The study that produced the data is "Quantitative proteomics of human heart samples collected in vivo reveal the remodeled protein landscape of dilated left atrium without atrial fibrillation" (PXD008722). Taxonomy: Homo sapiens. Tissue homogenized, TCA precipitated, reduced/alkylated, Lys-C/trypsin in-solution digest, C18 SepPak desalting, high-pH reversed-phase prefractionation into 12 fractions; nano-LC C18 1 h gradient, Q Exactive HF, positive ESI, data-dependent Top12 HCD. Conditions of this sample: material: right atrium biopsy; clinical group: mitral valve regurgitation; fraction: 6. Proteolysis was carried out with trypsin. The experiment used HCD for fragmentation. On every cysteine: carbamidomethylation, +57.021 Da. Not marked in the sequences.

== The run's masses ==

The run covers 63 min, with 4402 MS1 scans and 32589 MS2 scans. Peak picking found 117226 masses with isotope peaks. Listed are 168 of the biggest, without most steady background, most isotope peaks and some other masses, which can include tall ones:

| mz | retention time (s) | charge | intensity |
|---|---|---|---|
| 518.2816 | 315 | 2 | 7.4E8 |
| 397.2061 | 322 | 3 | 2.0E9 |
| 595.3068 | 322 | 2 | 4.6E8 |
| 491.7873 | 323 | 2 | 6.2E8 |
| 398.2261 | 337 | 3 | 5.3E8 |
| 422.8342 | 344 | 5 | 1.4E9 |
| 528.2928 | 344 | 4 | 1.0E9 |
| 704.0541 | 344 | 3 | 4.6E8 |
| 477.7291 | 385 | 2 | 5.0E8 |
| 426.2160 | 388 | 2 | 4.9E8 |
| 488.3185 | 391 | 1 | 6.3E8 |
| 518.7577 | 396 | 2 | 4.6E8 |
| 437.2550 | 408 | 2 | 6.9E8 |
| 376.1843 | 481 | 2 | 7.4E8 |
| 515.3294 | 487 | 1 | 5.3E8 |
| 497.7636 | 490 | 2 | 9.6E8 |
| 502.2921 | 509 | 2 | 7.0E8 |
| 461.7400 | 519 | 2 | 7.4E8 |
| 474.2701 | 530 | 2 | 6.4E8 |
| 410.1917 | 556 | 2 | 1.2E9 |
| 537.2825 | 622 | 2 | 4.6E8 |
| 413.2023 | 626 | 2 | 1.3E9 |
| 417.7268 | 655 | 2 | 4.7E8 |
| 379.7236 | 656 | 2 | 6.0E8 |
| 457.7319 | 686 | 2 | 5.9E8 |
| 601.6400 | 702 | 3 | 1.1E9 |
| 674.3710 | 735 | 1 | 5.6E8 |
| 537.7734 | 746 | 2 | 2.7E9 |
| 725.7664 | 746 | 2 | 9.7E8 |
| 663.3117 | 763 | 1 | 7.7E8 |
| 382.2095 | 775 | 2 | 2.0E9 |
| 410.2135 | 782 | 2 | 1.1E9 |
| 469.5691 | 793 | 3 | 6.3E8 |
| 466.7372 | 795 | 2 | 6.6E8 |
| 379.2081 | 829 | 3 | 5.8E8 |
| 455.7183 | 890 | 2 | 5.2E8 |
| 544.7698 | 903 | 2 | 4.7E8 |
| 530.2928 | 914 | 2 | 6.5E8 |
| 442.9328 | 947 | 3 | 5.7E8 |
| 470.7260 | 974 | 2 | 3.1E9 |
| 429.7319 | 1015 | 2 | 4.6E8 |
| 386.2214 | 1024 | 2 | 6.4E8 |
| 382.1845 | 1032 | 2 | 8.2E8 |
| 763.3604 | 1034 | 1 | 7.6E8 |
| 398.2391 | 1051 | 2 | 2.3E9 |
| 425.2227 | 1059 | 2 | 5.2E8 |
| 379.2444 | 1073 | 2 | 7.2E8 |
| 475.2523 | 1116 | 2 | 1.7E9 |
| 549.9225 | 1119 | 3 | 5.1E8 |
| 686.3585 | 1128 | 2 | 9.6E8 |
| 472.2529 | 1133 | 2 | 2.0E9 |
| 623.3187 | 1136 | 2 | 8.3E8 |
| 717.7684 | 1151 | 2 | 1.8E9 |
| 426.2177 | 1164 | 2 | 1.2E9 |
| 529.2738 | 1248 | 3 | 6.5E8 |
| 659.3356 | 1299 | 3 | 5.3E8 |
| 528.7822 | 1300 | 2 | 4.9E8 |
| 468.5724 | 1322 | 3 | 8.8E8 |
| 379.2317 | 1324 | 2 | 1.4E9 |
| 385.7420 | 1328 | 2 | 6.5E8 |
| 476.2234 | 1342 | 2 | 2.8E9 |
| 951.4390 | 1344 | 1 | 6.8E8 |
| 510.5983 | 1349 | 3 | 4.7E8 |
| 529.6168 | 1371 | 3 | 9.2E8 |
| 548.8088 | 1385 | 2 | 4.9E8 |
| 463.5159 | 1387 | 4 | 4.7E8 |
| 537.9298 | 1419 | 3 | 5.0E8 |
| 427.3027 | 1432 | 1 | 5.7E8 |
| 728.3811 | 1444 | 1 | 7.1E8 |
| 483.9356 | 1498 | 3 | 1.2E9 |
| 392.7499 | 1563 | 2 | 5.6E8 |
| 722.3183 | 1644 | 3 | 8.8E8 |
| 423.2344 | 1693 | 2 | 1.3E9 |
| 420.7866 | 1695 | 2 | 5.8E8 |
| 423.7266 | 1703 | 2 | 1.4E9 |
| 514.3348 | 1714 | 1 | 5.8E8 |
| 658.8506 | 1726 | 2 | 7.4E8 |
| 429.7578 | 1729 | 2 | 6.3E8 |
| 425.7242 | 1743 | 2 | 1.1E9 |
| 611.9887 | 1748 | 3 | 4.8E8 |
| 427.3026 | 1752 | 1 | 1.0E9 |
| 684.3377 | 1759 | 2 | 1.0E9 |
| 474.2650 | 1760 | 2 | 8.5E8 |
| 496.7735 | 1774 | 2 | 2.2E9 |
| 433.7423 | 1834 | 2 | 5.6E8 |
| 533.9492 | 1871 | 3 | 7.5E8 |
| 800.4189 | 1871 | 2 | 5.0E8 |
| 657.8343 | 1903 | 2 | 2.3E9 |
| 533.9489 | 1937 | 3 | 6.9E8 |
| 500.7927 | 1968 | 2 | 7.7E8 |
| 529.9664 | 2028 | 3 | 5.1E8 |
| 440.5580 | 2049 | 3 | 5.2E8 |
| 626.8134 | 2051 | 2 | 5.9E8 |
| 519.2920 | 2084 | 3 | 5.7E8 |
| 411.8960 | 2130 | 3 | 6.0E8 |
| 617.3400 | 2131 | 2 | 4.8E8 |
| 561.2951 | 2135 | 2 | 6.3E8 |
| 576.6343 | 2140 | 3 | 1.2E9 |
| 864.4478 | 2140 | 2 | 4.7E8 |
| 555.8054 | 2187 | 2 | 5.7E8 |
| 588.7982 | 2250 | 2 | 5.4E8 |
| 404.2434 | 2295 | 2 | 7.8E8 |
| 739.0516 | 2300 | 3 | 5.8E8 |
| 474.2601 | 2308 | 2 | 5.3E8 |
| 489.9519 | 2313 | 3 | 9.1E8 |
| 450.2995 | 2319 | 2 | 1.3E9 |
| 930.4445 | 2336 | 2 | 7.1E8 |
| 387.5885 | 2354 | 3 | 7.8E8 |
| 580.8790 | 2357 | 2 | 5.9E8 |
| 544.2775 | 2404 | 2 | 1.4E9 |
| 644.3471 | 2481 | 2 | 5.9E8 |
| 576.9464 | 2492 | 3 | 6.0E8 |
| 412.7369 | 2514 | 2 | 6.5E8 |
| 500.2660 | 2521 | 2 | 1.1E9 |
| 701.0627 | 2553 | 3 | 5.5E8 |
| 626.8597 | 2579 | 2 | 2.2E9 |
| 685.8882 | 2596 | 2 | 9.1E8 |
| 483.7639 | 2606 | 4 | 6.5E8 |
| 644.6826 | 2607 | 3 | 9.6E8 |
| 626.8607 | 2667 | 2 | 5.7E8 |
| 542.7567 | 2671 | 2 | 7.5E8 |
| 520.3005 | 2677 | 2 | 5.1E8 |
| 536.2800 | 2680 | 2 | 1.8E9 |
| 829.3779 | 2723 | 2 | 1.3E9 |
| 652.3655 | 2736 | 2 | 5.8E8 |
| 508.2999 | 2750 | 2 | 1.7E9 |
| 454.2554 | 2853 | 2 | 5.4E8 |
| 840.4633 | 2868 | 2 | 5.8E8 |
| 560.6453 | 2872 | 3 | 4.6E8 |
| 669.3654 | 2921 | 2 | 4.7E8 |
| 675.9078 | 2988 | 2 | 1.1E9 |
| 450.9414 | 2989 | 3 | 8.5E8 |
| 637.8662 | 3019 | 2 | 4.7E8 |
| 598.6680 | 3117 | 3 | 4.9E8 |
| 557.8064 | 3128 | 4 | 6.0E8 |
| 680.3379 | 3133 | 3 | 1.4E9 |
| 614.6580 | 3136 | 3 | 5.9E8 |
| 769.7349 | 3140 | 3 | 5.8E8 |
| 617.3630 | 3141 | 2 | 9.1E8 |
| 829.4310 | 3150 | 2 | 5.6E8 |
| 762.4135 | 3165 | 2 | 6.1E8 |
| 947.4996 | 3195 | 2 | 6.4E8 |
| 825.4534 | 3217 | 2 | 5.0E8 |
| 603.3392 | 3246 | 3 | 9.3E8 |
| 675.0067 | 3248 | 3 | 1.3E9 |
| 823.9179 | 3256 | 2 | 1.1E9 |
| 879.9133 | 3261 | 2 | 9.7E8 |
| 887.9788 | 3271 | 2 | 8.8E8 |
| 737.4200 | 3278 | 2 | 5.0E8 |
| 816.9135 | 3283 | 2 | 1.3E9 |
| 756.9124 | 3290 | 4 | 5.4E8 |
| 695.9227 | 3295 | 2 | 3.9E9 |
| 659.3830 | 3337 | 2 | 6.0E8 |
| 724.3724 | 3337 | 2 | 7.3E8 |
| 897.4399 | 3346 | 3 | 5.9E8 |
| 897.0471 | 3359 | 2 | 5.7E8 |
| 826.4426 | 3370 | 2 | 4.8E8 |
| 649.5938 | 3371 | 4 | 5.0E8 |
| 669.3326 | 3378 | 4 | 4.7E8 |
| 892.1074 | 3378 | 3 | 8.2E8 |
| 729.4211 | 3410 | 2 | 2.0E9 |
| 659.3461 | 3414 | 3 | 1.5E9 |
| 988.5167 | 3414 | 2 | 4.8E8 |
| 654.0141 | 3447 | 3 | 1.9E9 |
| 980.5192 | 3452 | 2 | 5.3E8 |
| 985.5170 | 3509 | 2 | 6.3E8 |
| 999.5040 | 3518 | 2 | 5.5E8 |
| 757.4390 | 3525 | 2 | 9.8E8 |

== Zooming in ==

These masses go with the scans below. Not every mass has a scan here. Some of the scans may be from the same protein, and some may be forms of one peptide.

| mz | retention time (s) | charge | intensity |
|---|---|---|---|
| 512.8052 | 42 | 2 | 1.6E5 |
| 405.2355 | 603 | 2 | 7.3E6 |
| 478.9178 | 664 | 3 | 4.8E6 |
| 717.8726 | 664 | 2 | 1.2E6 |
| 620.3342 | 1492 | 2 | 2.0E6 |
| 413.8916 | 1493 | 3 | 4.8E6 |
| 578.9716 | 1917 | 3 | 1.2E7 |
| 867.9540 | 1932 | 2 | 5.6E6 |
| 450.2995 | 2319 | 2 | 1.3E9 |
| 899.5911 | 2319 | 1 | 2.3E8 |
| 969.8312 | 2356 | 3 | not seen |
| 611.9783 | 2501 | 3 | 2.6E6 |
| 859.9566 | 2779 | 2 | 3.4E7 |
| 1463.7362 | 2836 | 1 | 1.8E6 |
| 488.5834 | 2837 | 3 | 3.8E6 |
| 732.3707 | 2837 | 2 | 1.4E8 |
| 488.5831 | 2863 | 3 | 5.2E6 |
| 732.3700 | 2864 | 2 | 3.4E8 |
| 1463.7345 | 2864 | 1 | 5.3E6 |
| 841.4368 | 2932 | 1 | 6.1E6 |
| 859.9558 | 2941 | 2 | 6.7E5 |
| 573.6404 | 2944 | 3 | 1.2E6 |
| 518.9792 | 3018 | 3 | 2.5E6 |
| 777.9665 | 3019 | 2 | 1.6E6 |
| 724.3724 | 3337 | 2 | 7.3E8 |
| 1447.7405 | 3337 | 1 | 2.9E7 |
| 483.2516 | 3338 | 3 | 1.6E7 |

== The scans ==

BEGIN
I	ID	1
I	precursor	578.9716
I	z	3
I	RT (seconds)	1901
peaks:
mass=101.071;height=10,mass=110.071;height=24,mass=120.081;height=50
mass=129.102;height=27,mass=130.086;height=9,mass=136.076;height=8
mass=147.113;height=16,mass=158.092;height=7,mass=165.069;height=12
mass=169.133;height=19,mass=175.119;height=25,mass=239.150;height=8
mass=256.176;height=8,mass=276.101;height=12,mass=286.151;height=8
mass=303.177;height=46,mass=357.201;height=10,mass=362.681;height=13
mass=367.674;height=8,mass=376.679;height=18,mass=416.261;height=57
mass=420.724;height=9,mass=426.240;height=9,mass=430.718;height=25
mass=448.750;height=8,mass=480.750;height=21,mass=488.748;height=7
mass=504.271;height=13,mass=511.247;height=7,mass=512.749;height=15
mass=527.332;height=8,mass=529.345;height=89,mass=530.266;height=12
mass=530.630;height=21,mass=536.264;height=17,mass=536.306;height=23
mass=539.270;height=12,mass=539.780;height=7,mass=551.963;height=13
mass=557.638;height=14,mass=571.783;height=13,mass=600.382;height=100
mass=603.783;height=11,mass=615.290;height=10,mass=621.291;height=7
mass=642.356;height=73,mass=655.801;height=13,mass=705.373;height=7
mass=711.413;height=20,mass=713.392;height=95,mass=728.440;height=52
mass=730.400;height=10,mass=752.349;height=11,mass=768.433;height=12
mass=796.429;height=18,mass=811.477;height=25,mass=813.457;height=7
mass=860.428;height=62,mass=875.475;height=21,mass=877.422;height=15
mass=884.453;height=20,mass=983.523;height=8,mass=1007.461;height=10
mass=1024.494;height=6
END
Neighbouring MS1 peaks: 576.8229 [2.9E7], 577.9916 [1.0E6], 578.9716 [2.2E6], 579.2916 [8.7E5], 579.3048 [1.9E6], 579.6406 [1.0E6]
Assignment: VRISADAM[+15.9949]M[+15.9949]QALLGAR
Posterior probability: 0.99
Fragment matches: 600.382 y6 | 713.392 b7 | 529.345 y5 | 642.356 b6 | 860.428 b8 | 416.261 y4 | 728.440 y7 | 120.081 b2-17(2+) | 303.177 y3 | 175.119 y1 | 811.477 y8-64 | 430.718 b8(2+) | 875.475 y8 | 711.413 y7-17 | 796.429 b8-64 | 557.638 parent-64(3+) | 276.101 M[+15.9949]Q internal | 603.783 b11(2+) | 1007.461 b9 | 357.201 b7(2+) | 101.071 imm. Q | 286.151 y3-17 | 527.332 b5 | 239.150 b2-17 | 256.176 b2 | 158.092 y1-17

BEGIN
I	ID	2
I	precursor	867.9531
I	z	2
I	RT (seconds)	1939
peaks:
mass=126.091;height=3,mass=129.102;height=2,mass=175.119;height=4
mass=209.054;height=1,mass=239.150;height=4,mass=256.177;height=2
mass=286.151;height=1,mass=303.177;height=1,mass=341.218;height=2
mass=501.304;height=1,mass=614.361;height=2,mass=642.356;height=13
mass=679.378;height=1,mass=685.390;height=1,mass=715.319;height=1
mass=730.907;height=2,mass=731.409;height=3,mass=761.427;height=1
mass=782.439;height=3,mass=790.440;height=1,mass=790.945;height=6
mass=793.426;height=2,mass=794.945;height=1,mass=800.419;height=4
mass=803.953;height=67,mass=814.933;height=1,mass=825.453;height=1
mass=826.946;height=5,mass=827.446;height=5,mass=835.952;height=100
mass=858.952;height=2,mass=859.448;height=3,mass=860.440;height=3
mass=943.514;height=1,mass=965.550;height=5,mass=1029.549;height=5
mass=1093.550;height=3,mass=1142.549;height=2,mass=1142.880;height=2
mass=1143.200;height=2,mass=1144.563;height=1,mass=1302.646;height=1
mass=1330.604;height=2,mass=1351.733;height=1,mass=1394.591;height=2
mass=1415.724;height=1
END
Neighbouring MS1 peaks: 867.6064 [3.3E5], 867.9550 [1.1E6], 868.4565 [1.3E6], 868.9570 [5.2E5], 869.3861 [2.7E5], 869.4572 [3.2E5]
The same neutral mass as scan 1, at another charge. Shared peaks include scan 1's b2, b6, y1 and y3.
Assignment: VRISADAM[+15.9949]M[+15.9949]QALLGAR
Posterior probability: 0.90
Fragment matches: 835.952 parent-64(2+) | 642.356 b6 | 1029.549 y10-64 | 175.119 y1 | 239.150 b2-17 | 1093.550 y10 | 859.448 parent-18(2+) M+1 | 858.952 parent-18(2+) | 256.177 b2 | 614.361 a6 | 1302.646 y13-64 | 286.151 y3-17 | 1415.724 y14-64 | 303.177 y3

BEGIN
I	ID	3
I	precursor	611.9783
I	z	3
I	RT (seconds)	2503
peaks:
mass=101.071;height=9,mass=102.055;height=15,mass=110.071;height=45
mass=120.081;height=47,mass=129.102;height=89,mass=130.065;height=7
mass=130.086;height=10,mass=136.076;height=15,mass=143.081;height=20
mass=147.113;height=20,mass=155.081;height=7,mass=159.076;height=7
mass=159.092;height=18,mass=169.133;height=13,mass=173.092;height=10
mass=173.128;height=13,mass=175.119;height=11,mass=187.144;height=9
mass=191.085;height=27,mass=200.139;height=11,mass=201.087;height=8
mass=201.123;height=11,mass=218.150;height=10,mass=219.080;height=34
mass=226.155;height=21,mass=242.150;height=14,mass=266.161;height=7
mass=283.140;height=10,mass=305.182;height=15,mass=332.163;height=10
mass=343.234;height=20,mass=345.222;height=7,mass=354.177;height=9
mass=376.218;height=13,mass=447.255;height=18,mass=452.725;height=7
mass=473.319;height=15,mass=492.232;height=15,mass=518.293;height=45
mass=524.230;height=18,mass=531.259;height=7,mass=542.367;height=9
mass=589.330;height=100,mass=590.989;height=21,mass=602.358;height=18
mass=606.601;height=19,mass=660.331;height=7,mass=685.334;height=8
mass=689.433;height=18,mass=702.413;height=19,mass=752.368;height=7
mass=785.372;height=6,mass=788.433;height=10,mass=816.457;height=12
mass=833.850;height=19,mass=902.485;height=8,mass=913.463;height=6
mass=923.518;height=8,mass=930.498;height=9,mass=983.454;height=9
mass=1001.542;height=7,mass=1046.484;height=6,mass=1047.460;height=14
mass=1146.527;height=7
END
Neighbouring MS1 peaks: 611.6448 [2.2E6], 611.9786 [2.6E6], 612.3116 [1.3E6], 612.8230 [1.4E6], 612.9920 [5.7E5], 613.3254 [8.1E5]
Assignment: HKWFEGFNWEGLRK
Posterior probability: 0.99
Fragment matches: 129.102 y1-18 | 120.081 imm. F | 110.071 imm. H | 147.113 y1 | 602.358 y5 | 159.092 imm. W | 473.319 y4 | 102.055 imm. E | 200.139 y3-17(2+) | 788.433 y6 | 130.086 y1-17 | 902.485 y7 | 266.161 b2 | 1046.484 b8 | 785.372 b6

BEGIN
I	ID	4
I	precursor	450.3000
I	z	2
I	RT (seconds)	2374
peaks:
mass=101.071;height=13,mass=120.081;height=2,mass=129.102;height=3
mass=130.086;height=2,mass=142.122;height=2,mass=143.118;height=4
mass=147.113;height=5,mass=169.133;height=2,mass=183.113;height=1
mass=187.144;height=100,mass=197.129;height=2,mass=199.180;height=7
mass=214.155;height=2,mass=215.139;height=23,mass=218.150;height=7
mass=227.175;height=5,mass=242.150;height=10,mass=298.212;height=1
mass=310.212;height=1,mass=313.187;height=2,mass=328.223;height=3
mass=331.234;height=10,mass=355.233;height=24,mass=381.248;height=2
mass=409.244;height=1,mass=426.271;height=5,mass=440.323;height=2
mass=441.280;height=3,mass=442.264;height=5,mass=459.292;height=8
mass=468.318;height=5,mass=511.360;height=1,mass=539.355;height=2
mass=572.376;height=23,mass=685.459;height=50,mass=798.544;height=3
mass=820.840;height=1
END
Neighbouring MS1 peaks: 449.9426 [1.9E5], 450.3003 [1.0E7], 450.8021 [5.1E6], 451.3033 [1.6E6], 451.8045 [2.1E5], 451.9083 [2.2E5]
Assignment: TLLLQIAK
Posterior probability: 0.99
Fragment matches: 187.144 a2 | 685.459 y6 | 355.233 LLQ internal | 215.139 b2 | 572.376 y5 | 101.071 imm. Q | 242.150 LQ internal | 331.234 y3 | 459.292 y4 | 199.180 LL-28 internal | 218.150 y2 | 442.264 y4-17 | 227.175 LL internal | 468.318 LLLQ internal | 426.271 LQIA internal | 147.113 y1 | 129.102 y1-18 | 441.280 y4-18 | 798.544 y7 | 328.223 b3 | 130.086 y1-17 | 214.155 LQ-28 internal | 313.187 QIA internal | 197.129 b2-18 | 310.212 b3-18

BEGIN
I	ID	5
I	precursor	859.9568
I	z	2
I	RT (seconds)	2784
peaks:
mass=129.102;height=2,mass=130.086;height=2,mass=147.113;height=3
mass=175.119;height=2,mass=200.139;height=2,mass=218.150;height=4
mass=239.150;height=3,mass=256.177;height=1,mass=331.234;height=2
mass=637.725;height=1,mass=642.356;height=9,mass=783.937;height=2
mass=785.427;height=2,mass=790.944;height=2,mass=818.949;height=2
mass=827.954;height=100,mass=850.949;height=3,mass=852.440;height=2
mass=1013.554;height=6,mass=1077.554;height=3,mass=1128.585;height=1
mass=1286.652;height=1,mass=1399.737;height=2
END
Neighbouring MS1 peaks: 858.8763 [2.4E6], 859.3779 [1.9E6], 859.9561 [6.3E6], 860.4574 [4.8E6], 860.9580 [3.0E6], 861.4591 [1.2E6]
Assignment: VRISADAMM[+15.9949]QALLGAR
Posterior probability: 0.35
Other possibilities: VRISADAM[+15.9949]MQALLGAR, probability 0.25
Too few site-determining ions to place the modification firmly.
Fragment matches, taking the likeliest candidate: 827.954 parent-64(2+) | 642.356 b6 | 1013.554 y10-64 | 239.150 b2-17 | 1077.554 y10 | 850.949 parent-18(2+) | 175.119 y1 | 1399.737 y14-64 | 256.177 b2 | 1286.652 y13-64 | 1128.585 y11-64

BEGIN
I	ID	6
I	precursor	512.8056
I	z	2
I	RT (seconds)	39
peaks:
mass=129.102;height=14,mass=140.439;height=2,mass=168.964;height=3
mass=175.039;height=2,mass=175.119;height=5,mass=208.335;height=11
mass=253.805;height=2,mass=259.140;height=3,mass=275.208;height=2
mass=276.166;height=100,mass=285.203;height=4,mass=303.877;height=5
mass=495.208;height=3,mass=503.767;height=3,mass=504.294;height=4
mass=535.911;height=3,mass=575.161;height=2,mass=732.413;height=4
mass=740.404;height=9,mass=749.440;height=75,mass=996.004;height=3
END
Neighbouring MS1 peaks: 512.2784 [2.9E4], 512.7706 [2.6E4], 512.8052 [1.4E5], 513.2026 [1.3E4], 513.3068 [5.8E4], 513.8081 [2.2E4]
Assignment: KRHIVDTR
Posterior probability: 0.90
Fragment matches: 276.166 y2 | 749.440 b6 | 740.404 y6 | 175.119 y1 | 732.413 b6-17 | 285.203 b2 | 504.294 parent-17(2+) | 259.140 y2-17

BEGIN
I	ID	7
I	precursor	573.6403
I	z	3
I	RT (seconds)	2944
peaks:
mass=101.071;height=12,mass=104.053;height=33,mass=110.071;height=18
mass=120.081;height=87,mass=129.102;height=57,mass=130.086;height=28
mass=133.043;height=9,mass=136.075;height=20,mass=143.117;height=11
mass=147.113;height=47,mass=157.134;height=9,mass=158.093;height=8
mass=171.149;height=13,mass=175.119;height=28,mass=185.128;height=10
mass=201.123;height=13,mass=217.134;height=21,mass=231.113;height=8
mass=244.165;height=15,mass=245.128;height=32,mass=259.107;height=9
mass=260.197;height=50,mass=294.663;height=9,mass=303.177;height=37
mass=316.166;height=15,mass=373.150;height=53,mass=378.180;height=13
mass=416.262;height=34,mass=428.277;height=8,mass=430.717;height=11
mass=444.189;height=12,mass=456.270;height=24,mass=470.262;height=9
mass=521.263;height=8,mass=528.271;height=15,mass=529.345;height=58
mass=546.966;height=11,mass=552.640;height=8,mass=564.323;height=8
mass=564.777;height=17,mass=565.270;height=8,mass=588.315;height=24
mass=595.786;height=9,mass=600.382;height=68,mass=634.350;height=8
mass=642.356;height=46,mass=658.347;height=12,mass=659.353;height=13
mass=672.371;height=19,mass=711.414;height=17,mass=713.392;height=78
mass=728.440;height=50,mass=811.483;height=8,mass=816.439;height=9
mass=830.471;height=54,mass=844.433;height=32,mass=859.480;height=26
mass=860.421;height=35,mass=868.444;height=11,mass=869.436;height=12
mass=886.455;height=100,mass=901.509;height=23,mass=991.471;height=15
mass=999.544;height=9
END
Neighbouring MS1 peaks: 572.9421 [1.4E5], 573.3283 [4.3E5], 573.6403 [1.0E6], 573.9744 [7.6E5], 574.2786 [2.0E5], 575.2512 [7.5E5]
Against scan 2, the neutral mass is about 15.99 Da lighter. Recurring here: scan 2's b6, y1 and y3.
Assignment: VRISADAM[+15.9949]MQALLGAR
Posterior probability: 0.98
Fragment matches: 120.081 b2-17(2+) | 713.392 b7 | 600.382 y6 | 529.345 y5 | 728.440 y7 | 642.356 b6 | 303.177 y3 | 860.421 b8 | 416.262 y4 | 104.053 imm. M | 175.119 y1 | 859.480 y8 | 711.414 y7-17 | 991.471 b9 | 201.123 IS internal | 101.071 imm. Q | 430.717 b8(2+) | 185.128 AL internal | 157.134 AL-28 internal | 595.786 b11(2+) | 158.093 y1-17

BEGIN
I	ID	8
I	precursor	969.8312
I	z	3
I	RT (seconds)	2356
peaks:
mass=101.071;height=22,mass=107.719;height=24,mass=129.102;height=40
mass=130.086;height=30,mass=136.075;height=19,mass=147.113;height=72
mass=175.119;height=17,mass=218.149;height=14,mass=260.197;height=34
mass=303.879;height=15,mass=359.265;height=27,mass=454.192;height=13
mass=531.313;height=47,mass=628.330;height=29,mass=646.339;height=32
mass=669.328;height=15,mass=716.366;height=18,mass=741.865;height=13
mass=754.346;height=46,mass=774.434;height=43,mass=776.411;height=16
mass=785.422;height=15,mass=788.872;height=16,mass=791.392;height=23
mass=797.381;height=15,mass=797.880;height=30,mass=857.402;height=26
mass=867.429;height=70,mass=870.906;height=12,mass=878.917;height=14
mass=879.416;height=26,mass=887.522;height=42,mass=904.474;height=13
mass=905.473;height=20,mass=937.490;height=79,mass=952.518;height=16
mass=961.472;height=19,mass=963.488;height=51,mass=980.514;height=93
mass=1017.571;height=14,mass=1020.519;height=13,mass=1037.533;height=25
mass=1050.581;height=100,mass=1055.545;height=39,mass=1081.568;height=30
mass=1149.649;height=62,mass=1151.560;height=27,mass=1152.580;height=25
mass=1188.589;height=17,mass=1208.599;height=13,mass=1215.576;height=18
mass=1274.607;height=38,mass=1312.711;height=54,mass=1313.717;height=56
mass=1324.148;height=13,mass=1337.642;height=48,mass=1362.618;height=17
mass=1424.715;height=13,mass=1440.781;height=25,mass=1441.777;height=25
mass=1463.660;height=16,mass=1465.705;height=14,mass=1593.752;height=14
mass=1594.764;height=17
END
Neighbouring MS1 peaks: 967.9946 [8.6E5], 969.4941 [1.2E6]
Assignment: NPQREEIIGNGEQQYVYLKDGDVIK at M+2
Posterior probability: 0.99
Fragment matches: 1050.581 y9 | 980.514 b8 | 147.113 y1 | 867.429 b7 | 1149.649 y10 | 1313.717 y11 M+1 | 1312.711 y11 | 963.488 y17(2+) | 1337.642 b12 | 531.313 y5 | 754.346 b6 | 774.434 y7 | 887.522 y8 | 129.102 y1-18 | 260.197 y2 | 646.339 y6 | 797.880 b14(2+) M+1 | 130.086 y1-17 | 628.330 y6-18 | 359.265 y3 | 879.416 b15(2+) M+1 | 1441.777 y12 M+1 | 1037.533 b9 | 1440.781 y12 | 101.071 imm. Q | 136.075 imm. Y | 1594.764 b14 M+1 | 788.872 b14-17(2+) | 776.411 y13-17(2+) | 952.518 a8 | 797.381 b14(2+) | 669.328 b12(2+) | 1593.752 b14 | 878.917 b15(2+) | 1465.705 b13 | 1208.599 b11 | 1020.519 b9-17

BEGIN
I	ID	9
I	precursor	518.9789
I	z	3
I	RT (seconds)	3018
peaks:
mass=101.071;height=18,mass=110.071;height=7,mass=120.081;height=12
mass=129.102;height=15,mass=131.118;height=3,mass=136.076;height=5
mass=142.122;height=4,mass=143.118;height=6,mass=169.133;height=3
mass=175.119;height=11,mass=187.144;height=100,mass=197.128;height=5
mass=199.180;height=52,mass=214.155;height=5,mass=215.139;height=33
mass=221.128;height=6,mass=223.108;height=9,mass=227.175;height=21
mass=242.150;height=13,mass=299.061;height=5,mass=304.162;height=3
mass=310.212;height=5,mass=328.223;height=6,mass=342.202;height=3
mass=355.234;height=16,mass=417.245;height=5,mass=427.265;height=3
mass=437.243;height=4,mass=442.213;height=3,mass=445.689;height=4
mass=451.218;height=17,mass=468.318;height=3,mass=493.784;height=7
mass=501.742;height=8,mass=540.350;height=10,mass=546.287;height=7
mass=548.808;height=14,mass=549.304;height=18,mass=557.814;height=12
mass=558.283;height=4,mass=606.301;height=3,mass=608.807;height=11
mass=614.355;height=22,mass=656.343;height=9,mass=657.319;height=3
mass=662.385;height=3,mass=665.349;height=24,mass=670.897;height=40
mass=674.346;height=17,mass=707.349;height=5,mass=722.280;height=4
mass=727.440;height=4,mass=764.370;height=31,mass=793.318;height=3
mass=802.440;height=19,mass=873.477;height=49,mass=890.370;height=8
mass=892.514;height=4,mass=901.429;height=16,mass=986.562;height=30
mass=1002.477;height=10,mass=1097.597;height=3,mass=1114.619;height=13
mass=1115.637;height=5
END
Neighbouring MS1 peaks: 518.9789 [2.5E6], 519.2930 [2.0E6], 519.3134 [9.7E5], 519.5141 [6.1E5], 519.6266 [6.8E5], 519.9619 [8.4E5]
Compared with scan 4, this peptide measures about 655.33 Da heavier. Recurring here: that scan's b2 and b3. Moved by the same mass: scan 4's y1 to 802.440 (y6 here), y2 to 873.477 (y7 here), y3 to 986.562 (y8 here), y4 to 1114.619 (y9 here).
Assignment: TLLLQIAKQELER
Posterior probability: 0.99
Fragment matches: 187.144 a2 | 873.477 y7 | 670.897 y11(2+) | 215.139 b2 | 986.562 y8 | 614.355 y10(2+) | 802.440 y6 | 549.304 y9-17(2+) | 101.071 imm. Q | 674.346 y5 | 355.234 LLQ internal | 548.808 y9-18(2+) | 242.150 LQ internal | 1114.619 y9 | 557.814 y9(2+) | 175.119 y1 | 493.784 y8(2+) | 546.287 y4 | 328.223 b3 | 310.212 b3-18 | 214.155 LQ-28 internal | 417.245 y3 | 197.128 b2-18 | 437.243 y7(2+) | 727.440 y12(2+) | 1097.597 y9-17 | 657.319 y5-17 | 662.385 y11-17(2+) | 304.162 y2 | 468.318 LLLQ internal
Another precursor seems to contribute: LILTLTHGTAVCTR, charge 3, m/z 519.29; its peaks: 227.175 b2 | 606.301 y5 | 707.349 y6 | 764.370 y7 | 901.429 y8 | 1002.477 y9

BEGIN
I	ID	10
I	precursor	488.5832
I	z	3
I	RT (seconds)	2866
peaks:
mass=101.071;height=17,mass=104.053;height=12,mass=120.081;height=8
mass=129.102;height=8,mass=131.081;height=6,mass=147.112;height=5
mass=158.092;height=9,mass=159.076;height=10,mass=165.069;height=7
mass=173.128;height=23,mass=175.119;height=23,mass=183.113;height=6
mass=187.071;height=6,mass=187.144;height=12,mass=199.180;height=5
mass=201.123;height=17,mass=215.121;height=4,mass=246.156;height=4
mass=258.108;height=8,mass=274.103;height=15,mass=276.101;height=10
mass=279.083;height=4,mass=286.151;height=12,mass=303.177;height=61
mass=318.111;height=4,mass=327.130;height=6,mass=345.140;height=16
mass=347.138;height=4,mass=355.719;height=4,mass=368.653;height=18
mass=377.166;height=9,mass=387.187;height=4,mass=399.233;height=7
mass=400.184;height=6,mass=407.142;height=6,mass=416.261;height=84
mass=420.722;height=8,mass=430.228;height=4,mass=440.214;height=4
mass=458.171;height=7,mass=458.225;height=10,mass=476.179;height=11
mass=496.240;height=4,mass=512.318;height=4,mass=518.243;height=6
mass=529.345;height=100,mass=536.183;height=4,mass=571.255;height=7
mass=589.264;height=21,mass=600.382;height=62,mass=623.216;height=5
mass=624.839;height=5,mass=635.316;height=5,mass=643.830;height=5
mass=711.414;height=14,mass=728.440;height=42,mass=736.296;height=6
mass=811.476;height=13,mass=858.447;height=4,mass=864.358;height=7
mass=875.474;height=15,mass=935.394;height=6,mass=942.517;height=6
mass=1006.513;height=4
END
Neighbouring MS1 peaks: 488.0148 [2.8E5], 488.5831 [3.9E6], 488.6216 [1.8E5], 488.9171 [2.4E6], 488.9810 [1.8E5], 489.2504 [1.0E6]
Against scan 7, this peptide measures about 255.17 Da lighter. The peaks in common include scan 7's y1, y3, y4, y5, y6 and y7. Shifted by that mass: that scan's b6 to 387.187 (b4 here), b7 to 458.225 (b5 here), b9 to 736.296 (b7 here).
Assignment: ISADAMM[+15.9949]QALLGAR
Posterior probability: 0.99
Fragment matches: 529.345 y5 | 416.261 y4 | 600.382 y6 | 303.177 y3 | 728.440 y7 | 173.128 a2 | 175.119 y1 | 589.264 b6 | 201.123 b2 | 101.071 imm. Q | 345.140 SADA internal | 274.103 SAD internal | 875.474 y8 | 711.414 y7-17 | 811.476 y8-64 | 104.053 imm. M | 286.151 y3-17 | 276.101 M[+15.9949]Q internal | 458.225 b5 | 159.076 SA internal | 158.092 y1-17 | 258.108 ADA internal | 399.233 y4-17 | 864.358 b8 | 571.255 b6-18 | 187.071 AD internal | 131.081 SA-28 internal | 935.394 b9 | 942.517 y9-64 | 736.296 b7 | 183.113 b2-18 | 407.142 MM[+15.9949]Q internal | 430.228 a5 | 318.111 DAM internal | 347.138 M[+15.9949]QA internal | 279.083 MM[+15.9949] internal | 858.447 y8-17 | 1006.513 y9 | 246.156 y2 | 512.318 y5-17 | 440.214 b5-18 | 387.187 b4

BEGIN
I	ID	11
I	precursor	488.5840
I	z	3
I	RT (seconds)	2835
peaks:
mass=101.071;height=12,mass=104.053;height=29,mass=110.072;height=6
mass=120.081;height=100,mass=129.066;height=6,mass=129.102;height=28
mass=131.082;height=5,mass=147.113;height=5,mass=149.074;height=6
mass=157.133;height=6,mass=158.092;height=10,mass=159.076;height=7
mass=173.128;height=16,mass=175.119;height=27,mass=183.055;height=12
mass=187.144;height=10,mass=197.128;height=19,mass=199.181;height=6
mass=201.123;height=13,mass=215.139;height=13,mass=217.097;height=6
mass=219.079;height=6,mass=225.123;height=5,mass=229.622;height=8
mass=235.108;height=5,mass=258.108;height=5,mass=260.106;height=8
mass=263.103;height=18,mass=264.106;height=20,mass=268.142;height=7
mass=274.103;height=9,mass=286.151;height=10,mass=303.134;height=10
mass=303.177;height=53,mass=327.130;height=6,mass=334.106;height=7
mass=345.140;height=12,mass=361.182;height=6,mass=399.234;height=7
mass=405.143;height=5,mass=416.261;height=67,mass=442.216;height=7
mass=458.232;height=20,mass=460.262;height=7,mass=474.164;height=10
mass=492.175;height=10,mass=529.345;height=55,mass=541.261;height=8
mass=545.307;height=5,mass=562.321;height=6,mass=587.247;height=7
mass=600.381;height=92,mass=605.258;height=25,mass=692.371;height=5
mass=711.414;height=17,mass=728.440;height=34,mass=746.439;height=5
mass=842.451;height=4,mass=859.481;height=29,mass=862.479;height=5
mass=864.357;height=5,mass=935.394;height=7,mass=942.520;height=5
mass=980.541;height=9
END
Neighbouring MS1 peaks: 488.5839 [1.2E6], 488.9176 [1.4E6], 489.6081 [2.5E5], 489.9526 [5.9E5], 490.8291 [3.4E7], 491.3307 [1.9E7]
Same precursor as scan 10. A modification may sit on another residue here, which would move the fragments between the two sites. The peaks in common include that scan's b8, b9, y1, y3, y4, y5, y6 and y7.
Assignment: ISADAM[+15.9949]MQALLGAR
Posterior probability: 0.99
Fragment matches: 600.381 y6 | 416.261 y4 | 529.345 y5 | 303.177 y3 | 728.440 y7 | 104.053 imm. M | 859.481 y8 | 175.119 y1 | 605.258 b6 | 711.414 y7-17 | 173.128 a2 | 201.123 b2 | 345.140 SADA internal | 101.071 imm. Q | 286.151 y3-17 | 158.092 y1-17 | 274.103 SAD internal | 260.106 MQ internal | 541.261 b6-64 | 399.234 y4-17 | 159.076 SA internal | 334.106 DAM[+15.9949] internal | 587.247 b6-18 | 935.394 b9 | 219.079 AM[+15.9949] internal | 129.066 GA internal | 405.143 ADAM[+15.9949] internal | 942.520 y9-64 | 131.082 SA-28 internal | 864.357 b8 | 258.108 ADA internal | 842.451 y8-17

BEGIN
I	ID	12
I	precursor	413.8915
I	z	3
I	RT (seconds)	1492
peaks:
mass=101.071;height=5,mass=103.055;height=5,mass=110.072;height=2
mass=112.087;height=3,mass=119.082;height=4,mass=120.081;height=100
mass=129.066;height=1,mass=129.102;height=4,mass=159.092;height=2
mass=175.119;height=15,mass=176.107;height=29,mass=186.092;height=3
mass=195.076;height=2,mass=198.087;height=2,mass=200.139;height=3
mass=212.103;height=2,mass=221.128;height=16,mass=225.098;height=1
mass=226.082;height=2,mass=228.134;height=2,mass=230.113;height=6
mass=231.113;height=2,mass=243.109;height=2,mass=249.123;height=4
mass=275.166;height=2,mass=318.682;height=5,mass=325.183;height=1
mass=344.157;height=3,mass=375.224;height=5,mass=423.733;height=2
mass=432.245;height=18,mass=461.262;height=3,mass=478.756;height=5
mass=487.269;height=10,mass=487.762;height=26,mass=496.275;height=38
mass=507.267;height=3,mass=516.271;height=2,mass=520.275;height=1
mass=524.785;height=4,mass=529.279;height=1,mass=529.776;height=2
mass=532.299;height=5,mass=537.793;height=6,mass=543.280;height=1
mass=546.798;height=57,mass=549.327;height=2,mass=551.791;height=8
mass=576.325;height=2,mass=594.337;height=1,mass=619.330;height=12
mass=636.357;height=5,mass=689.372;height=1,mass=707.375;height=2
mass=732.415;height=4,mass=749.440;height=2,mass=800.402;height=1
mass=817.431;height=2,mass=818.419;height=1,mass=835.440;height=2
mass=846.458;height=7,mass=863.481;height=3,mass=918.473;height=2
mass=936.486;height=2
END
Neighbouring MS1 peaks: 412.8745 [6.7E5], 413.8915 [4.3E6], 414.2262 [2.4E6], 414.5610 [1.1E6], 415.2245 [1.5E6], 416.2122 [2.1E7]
Assignment: FTQNLSAFRR
Posterior probability: 0.99
Fragment matches: 120.081 imm. F | 546.798 y9(2+) | 496.275 y8(2+) | 487.762 y8-17(2+) | 432.245 y7(2+) | 221.128 a2 | 175.119 y1 | 619.330 y5-17 | 487.269 y8-18(2+) | 846.458 y7-17 | 230.113 TQ internal | 537.793 y9-18(2+) | 318.682 y5(2+) | 636.357 y5 | 375.224 y6(2+) | 532.299 y4-17 | 101.071 imm. Q | 249.123 b2 | 732.415 y6-17 | 112.087 imm. R-17 | 461.262 y3-17 | 344.157 TQN internal | 200.139 NL-28 internal | 863.481 y7 | 243.109 QN internal | 231.113 b2-18 | 423.733 y7-17(2+) | 549.327 y4 | 228.134 NL internal | 749.440 y6 | 275.166 y4(2+) | 212.103 TQ-18 internal

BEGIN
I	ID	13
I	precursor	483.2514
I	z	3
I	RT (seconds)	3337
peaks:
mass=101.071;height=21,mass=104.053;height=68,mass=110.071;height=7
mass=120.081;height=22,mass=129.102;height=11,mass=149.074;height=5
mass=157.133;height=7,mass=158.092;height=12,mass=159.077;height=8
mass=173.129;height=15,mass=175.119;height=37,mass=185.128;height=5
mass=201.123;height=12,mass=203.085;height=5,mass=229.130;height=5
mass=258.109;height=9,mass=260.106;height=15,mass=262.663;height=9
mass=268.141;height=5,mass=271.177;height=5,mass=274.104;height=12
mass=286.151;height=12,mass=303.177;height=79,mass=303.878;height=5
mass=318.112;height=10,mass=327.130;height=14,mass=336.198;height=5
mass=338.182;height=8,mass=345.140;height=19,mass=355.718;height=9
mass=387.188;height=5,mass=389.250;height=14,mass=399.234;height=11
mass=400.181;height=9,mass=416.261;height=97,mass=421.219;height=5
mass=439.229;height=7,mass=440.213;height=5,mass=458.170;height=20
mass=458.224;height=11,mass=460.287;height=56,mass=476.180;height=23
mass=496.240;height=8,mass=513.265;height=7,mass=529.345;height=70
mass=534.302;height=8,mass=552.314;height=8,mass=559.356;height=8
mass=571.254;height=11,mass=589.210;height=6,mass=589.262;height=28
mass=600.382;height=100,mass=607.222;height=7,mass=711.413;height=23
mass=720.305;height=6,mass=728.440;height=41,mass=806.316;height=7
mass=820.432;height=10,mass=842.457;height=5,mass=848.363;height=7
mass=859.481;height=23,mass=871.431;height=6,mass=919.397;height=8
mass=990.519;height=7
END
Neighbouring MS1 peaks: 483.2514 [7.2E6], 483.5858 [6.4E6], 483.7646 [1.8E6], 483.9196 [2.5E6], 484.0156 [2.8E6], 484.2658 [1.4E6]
Compared with scan 10, this peptide measures about 16.00 Da lighter. Recurring here: that scan's b5, b6, y1, y3, y4, y5, y6 and y7. Shifted by that mass: that scan's b7 to 720.305, b8 to 848.363, b9 to 919.397, y8 to 859.481, y9 to 990.519.
Assignment: ISADAMMQALLGAR
Posterior probability: 0.99
Fragment matches: 600.382 y6 | 416.261 y4 | 303.177 y3 | 529.345 y5 | 104.053 imm. M | 728.440 y7 | 175.119 y1 | 589.262 b6 | 711.413 y7-17 | 859.481 y8 | 101.071 imm. Q | 345.140 SADA internal | 173.129 a2 | 260.106 MQ internal | 158.092 y1-17 | 274.104 SAD internal | 201.123 b2 | 286.151 y3-17 | 458.224 b5 | 399.234 y4-17 | 571.254 b6-18 | 318.112 DAM internal | 258.109 ADA internal | 919.397 b9 | 159.077 SA internal | 990.519 y9 | 848.363 b8 | 157.133 AL-28 internal | 720.305 b7 | 387.188 b4 | 185.128 AL internal | 229.130 y2-17 | 203.085 AM internal | 440.213 b5-18 | 842.457 y8-17
Another precursor seems to contribute: SLHTLFGDKLCTVATLR, charge 4, m/z 483.77; its peaks: 338.182 b3 | 389.250 y3 | 439.229 b4 | 460.287 y4 | 552.314 b5 | 559.356 y5 | 820.432 y7 | 871.431 b8

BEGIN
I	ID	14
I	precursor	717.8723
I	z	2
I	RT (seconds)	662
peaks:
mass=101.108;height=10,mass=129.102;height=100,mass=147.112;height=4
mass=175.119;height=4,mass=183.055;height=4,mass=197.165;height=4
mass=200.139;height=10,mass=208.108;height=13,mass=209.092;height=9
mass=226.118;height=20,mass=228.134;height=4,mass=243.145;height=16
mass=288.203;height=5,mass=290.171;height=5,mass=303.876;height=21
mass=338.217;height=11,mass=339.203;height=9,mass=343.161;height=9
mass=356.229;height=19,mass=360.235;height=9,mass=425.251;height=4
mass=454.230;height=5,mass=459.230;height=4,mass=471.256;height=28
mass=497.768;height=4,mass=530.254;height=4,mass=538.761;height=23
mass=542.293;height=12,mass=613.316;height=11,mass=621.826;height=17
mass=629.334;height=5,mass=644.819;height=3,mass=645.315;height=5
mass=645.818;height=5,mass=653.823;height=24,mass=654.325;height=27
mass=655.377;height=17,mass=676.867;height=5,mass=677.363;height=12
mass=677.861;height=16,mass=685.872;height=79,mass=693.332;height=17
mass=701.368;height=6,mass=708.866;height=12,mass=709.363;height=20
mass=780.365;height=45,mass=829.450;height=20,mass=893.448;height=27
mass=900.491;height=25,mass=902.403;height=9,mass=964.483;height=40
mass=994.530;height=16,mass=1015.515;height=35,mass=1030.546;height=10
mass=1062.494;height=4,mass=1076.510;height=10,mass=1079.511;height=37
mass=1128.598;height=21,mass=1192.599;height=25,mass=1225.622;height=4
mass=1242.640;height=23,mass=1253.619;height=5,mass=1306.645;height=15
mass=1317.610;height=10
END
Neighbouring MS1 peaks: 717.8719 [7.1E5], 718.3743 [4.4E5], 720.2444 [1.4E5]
Assignment: KNIDALSGM[+15.9949]EGRK
Posterior probability: 0.99
Fragment matches: 129.102 y1-18 | 685.872 parent-64(2+) | 780.365 y7 | 964.483 y9 | 1079.511 y10 | 1015.515 y10-64 | 471.256 b4 | 893.448 y8 | 654.325 y12(2+) M+1 | 1192.599 y11 | 900.491 y9-64 | 653.823 y12(2+) | 1242.640 y12-64 | 1128.598 y11-64 | 709.363 parent-17(2+) | 829.450 y8-64 | 226.118 b2-17 | 356.229 b3 | 621.826 y12-64(2+) | 693.332 y6 | 655.377 b6 | 243.145 b2 | 1306.645 y12 | 708.866 parent-18(2+) | 542.293 b5 | 338.217 b3-18 | 200.139 NI-28 internal | 101.108 a1 | 360.235 y3 | 339.203 b3-17 | 343.161 NID internal | 629.334 y6-64 | 645.818 y12-17(2+) M+1 | 454.230 b4-17 | 645.315 y12-17(2+) | 1062.494 y10-17 | 147.112 y1 | 228.134 NI internal | 644.819 b12(2+)

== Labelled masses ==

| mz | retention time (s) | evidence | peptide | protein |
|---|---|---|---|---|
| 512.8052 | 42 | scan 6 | KRHIVDTR | PRKG1 |
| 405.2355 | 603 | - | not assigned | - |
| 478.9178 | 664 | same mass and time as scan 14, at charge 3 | KNIDALSGM[+15.9949]EGRK | TNNI3 |
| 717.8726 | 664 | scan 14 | KNIDALSGM[+15.9949]EGRK | TNNI3 |
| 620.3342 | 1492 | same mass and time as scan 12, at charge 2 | FTQNLSAFRR | XPO7 |
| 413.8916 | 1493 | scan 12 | FTQNLSAFRR | XPO7 |
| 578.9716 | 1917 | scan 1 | VRISADAM[+15.9949]M[+15.9949]QALLGAR | TNNI3 |
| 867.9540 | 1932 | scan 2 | VRISADAM[+15.9949]M[+15.9949]QALLGAR | TNNI3 |
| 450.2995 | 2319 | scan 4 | TLLLQIAK | TNNI3 |
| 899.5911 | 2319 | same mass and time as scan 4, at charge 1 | TLLLQIAK | TNNI3 |
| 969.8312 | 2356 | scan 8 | NPQREEIIGNGEQQYVYLKDGDVIK at M+2 | LACTB2 |
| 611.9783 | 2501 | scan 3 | HKWFEGFNWEGLRK | PRKG1 |
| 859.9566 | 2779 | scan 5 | VRISADAMM[+15.9949]QALLGAR (only a guess) | TNNI3, if the peptide is right |
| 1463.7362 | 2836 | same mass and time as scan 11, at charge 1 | ISADAM[+15.9949]MQALLGAR | TNNI3 |
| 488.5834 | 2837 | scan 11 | ISADAM[+15.9949]MQALLGAR | TNNI3 |
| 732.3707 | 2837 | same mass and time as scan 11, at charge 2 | ISADAM[+15.9949]MQALLGAR | TNNI3 |
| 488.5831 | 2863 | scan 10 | ISADAMM[+15.9949]QALLGAR | TNNI3 |
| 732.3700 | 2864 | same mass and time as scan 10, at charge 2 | ISADAMM[+15.9949]QALLGAR | TNNI3 |
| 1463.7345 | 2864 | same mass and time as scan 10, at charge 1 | ISADAMM[+15.9949]QALLGAR | TNNI3 |
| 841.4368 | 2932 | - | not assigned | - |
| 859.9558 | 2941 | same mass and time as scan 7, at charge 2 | VRISADAM[+15.9949]MQALLGAR | TNNI3 |
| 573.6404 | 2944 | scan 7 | VRISADAM[+15.9949]MQALLGAR | TNNI3 |
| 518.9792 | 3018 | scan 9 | TLLLQIAKQELER | TNNI3 |
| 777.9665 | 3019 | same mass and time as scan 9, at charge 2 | TLLLQIAKQELER | TNNI3 |
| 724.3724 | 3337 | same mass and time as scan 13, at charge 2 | ISADAMMQALLGAR | TNNI3 |
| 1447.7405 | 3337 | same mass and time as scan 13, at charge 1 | ISADAMMQALLGAR | TNNI3 |
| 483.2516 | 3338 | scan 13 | ISADAMMQALLGAR | TNNI3 |

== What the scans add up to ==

- Scans 1, 2, 4, 7, 9, 10, 11, 13 and 14: 5 peptides of Troponin I, cardiac muscle (TNNI3, P19429). These scans cover residues 51-63, 147-162 and 193-205 of its 210 residues. Scan 5 may belong here too.
- Scans 3 and 6: 2 peptides of cGMP-dependent protein kinase 1 (PRKG1, Q13976). These scans cover residues 394-401 and 616-629 of its 671 residues.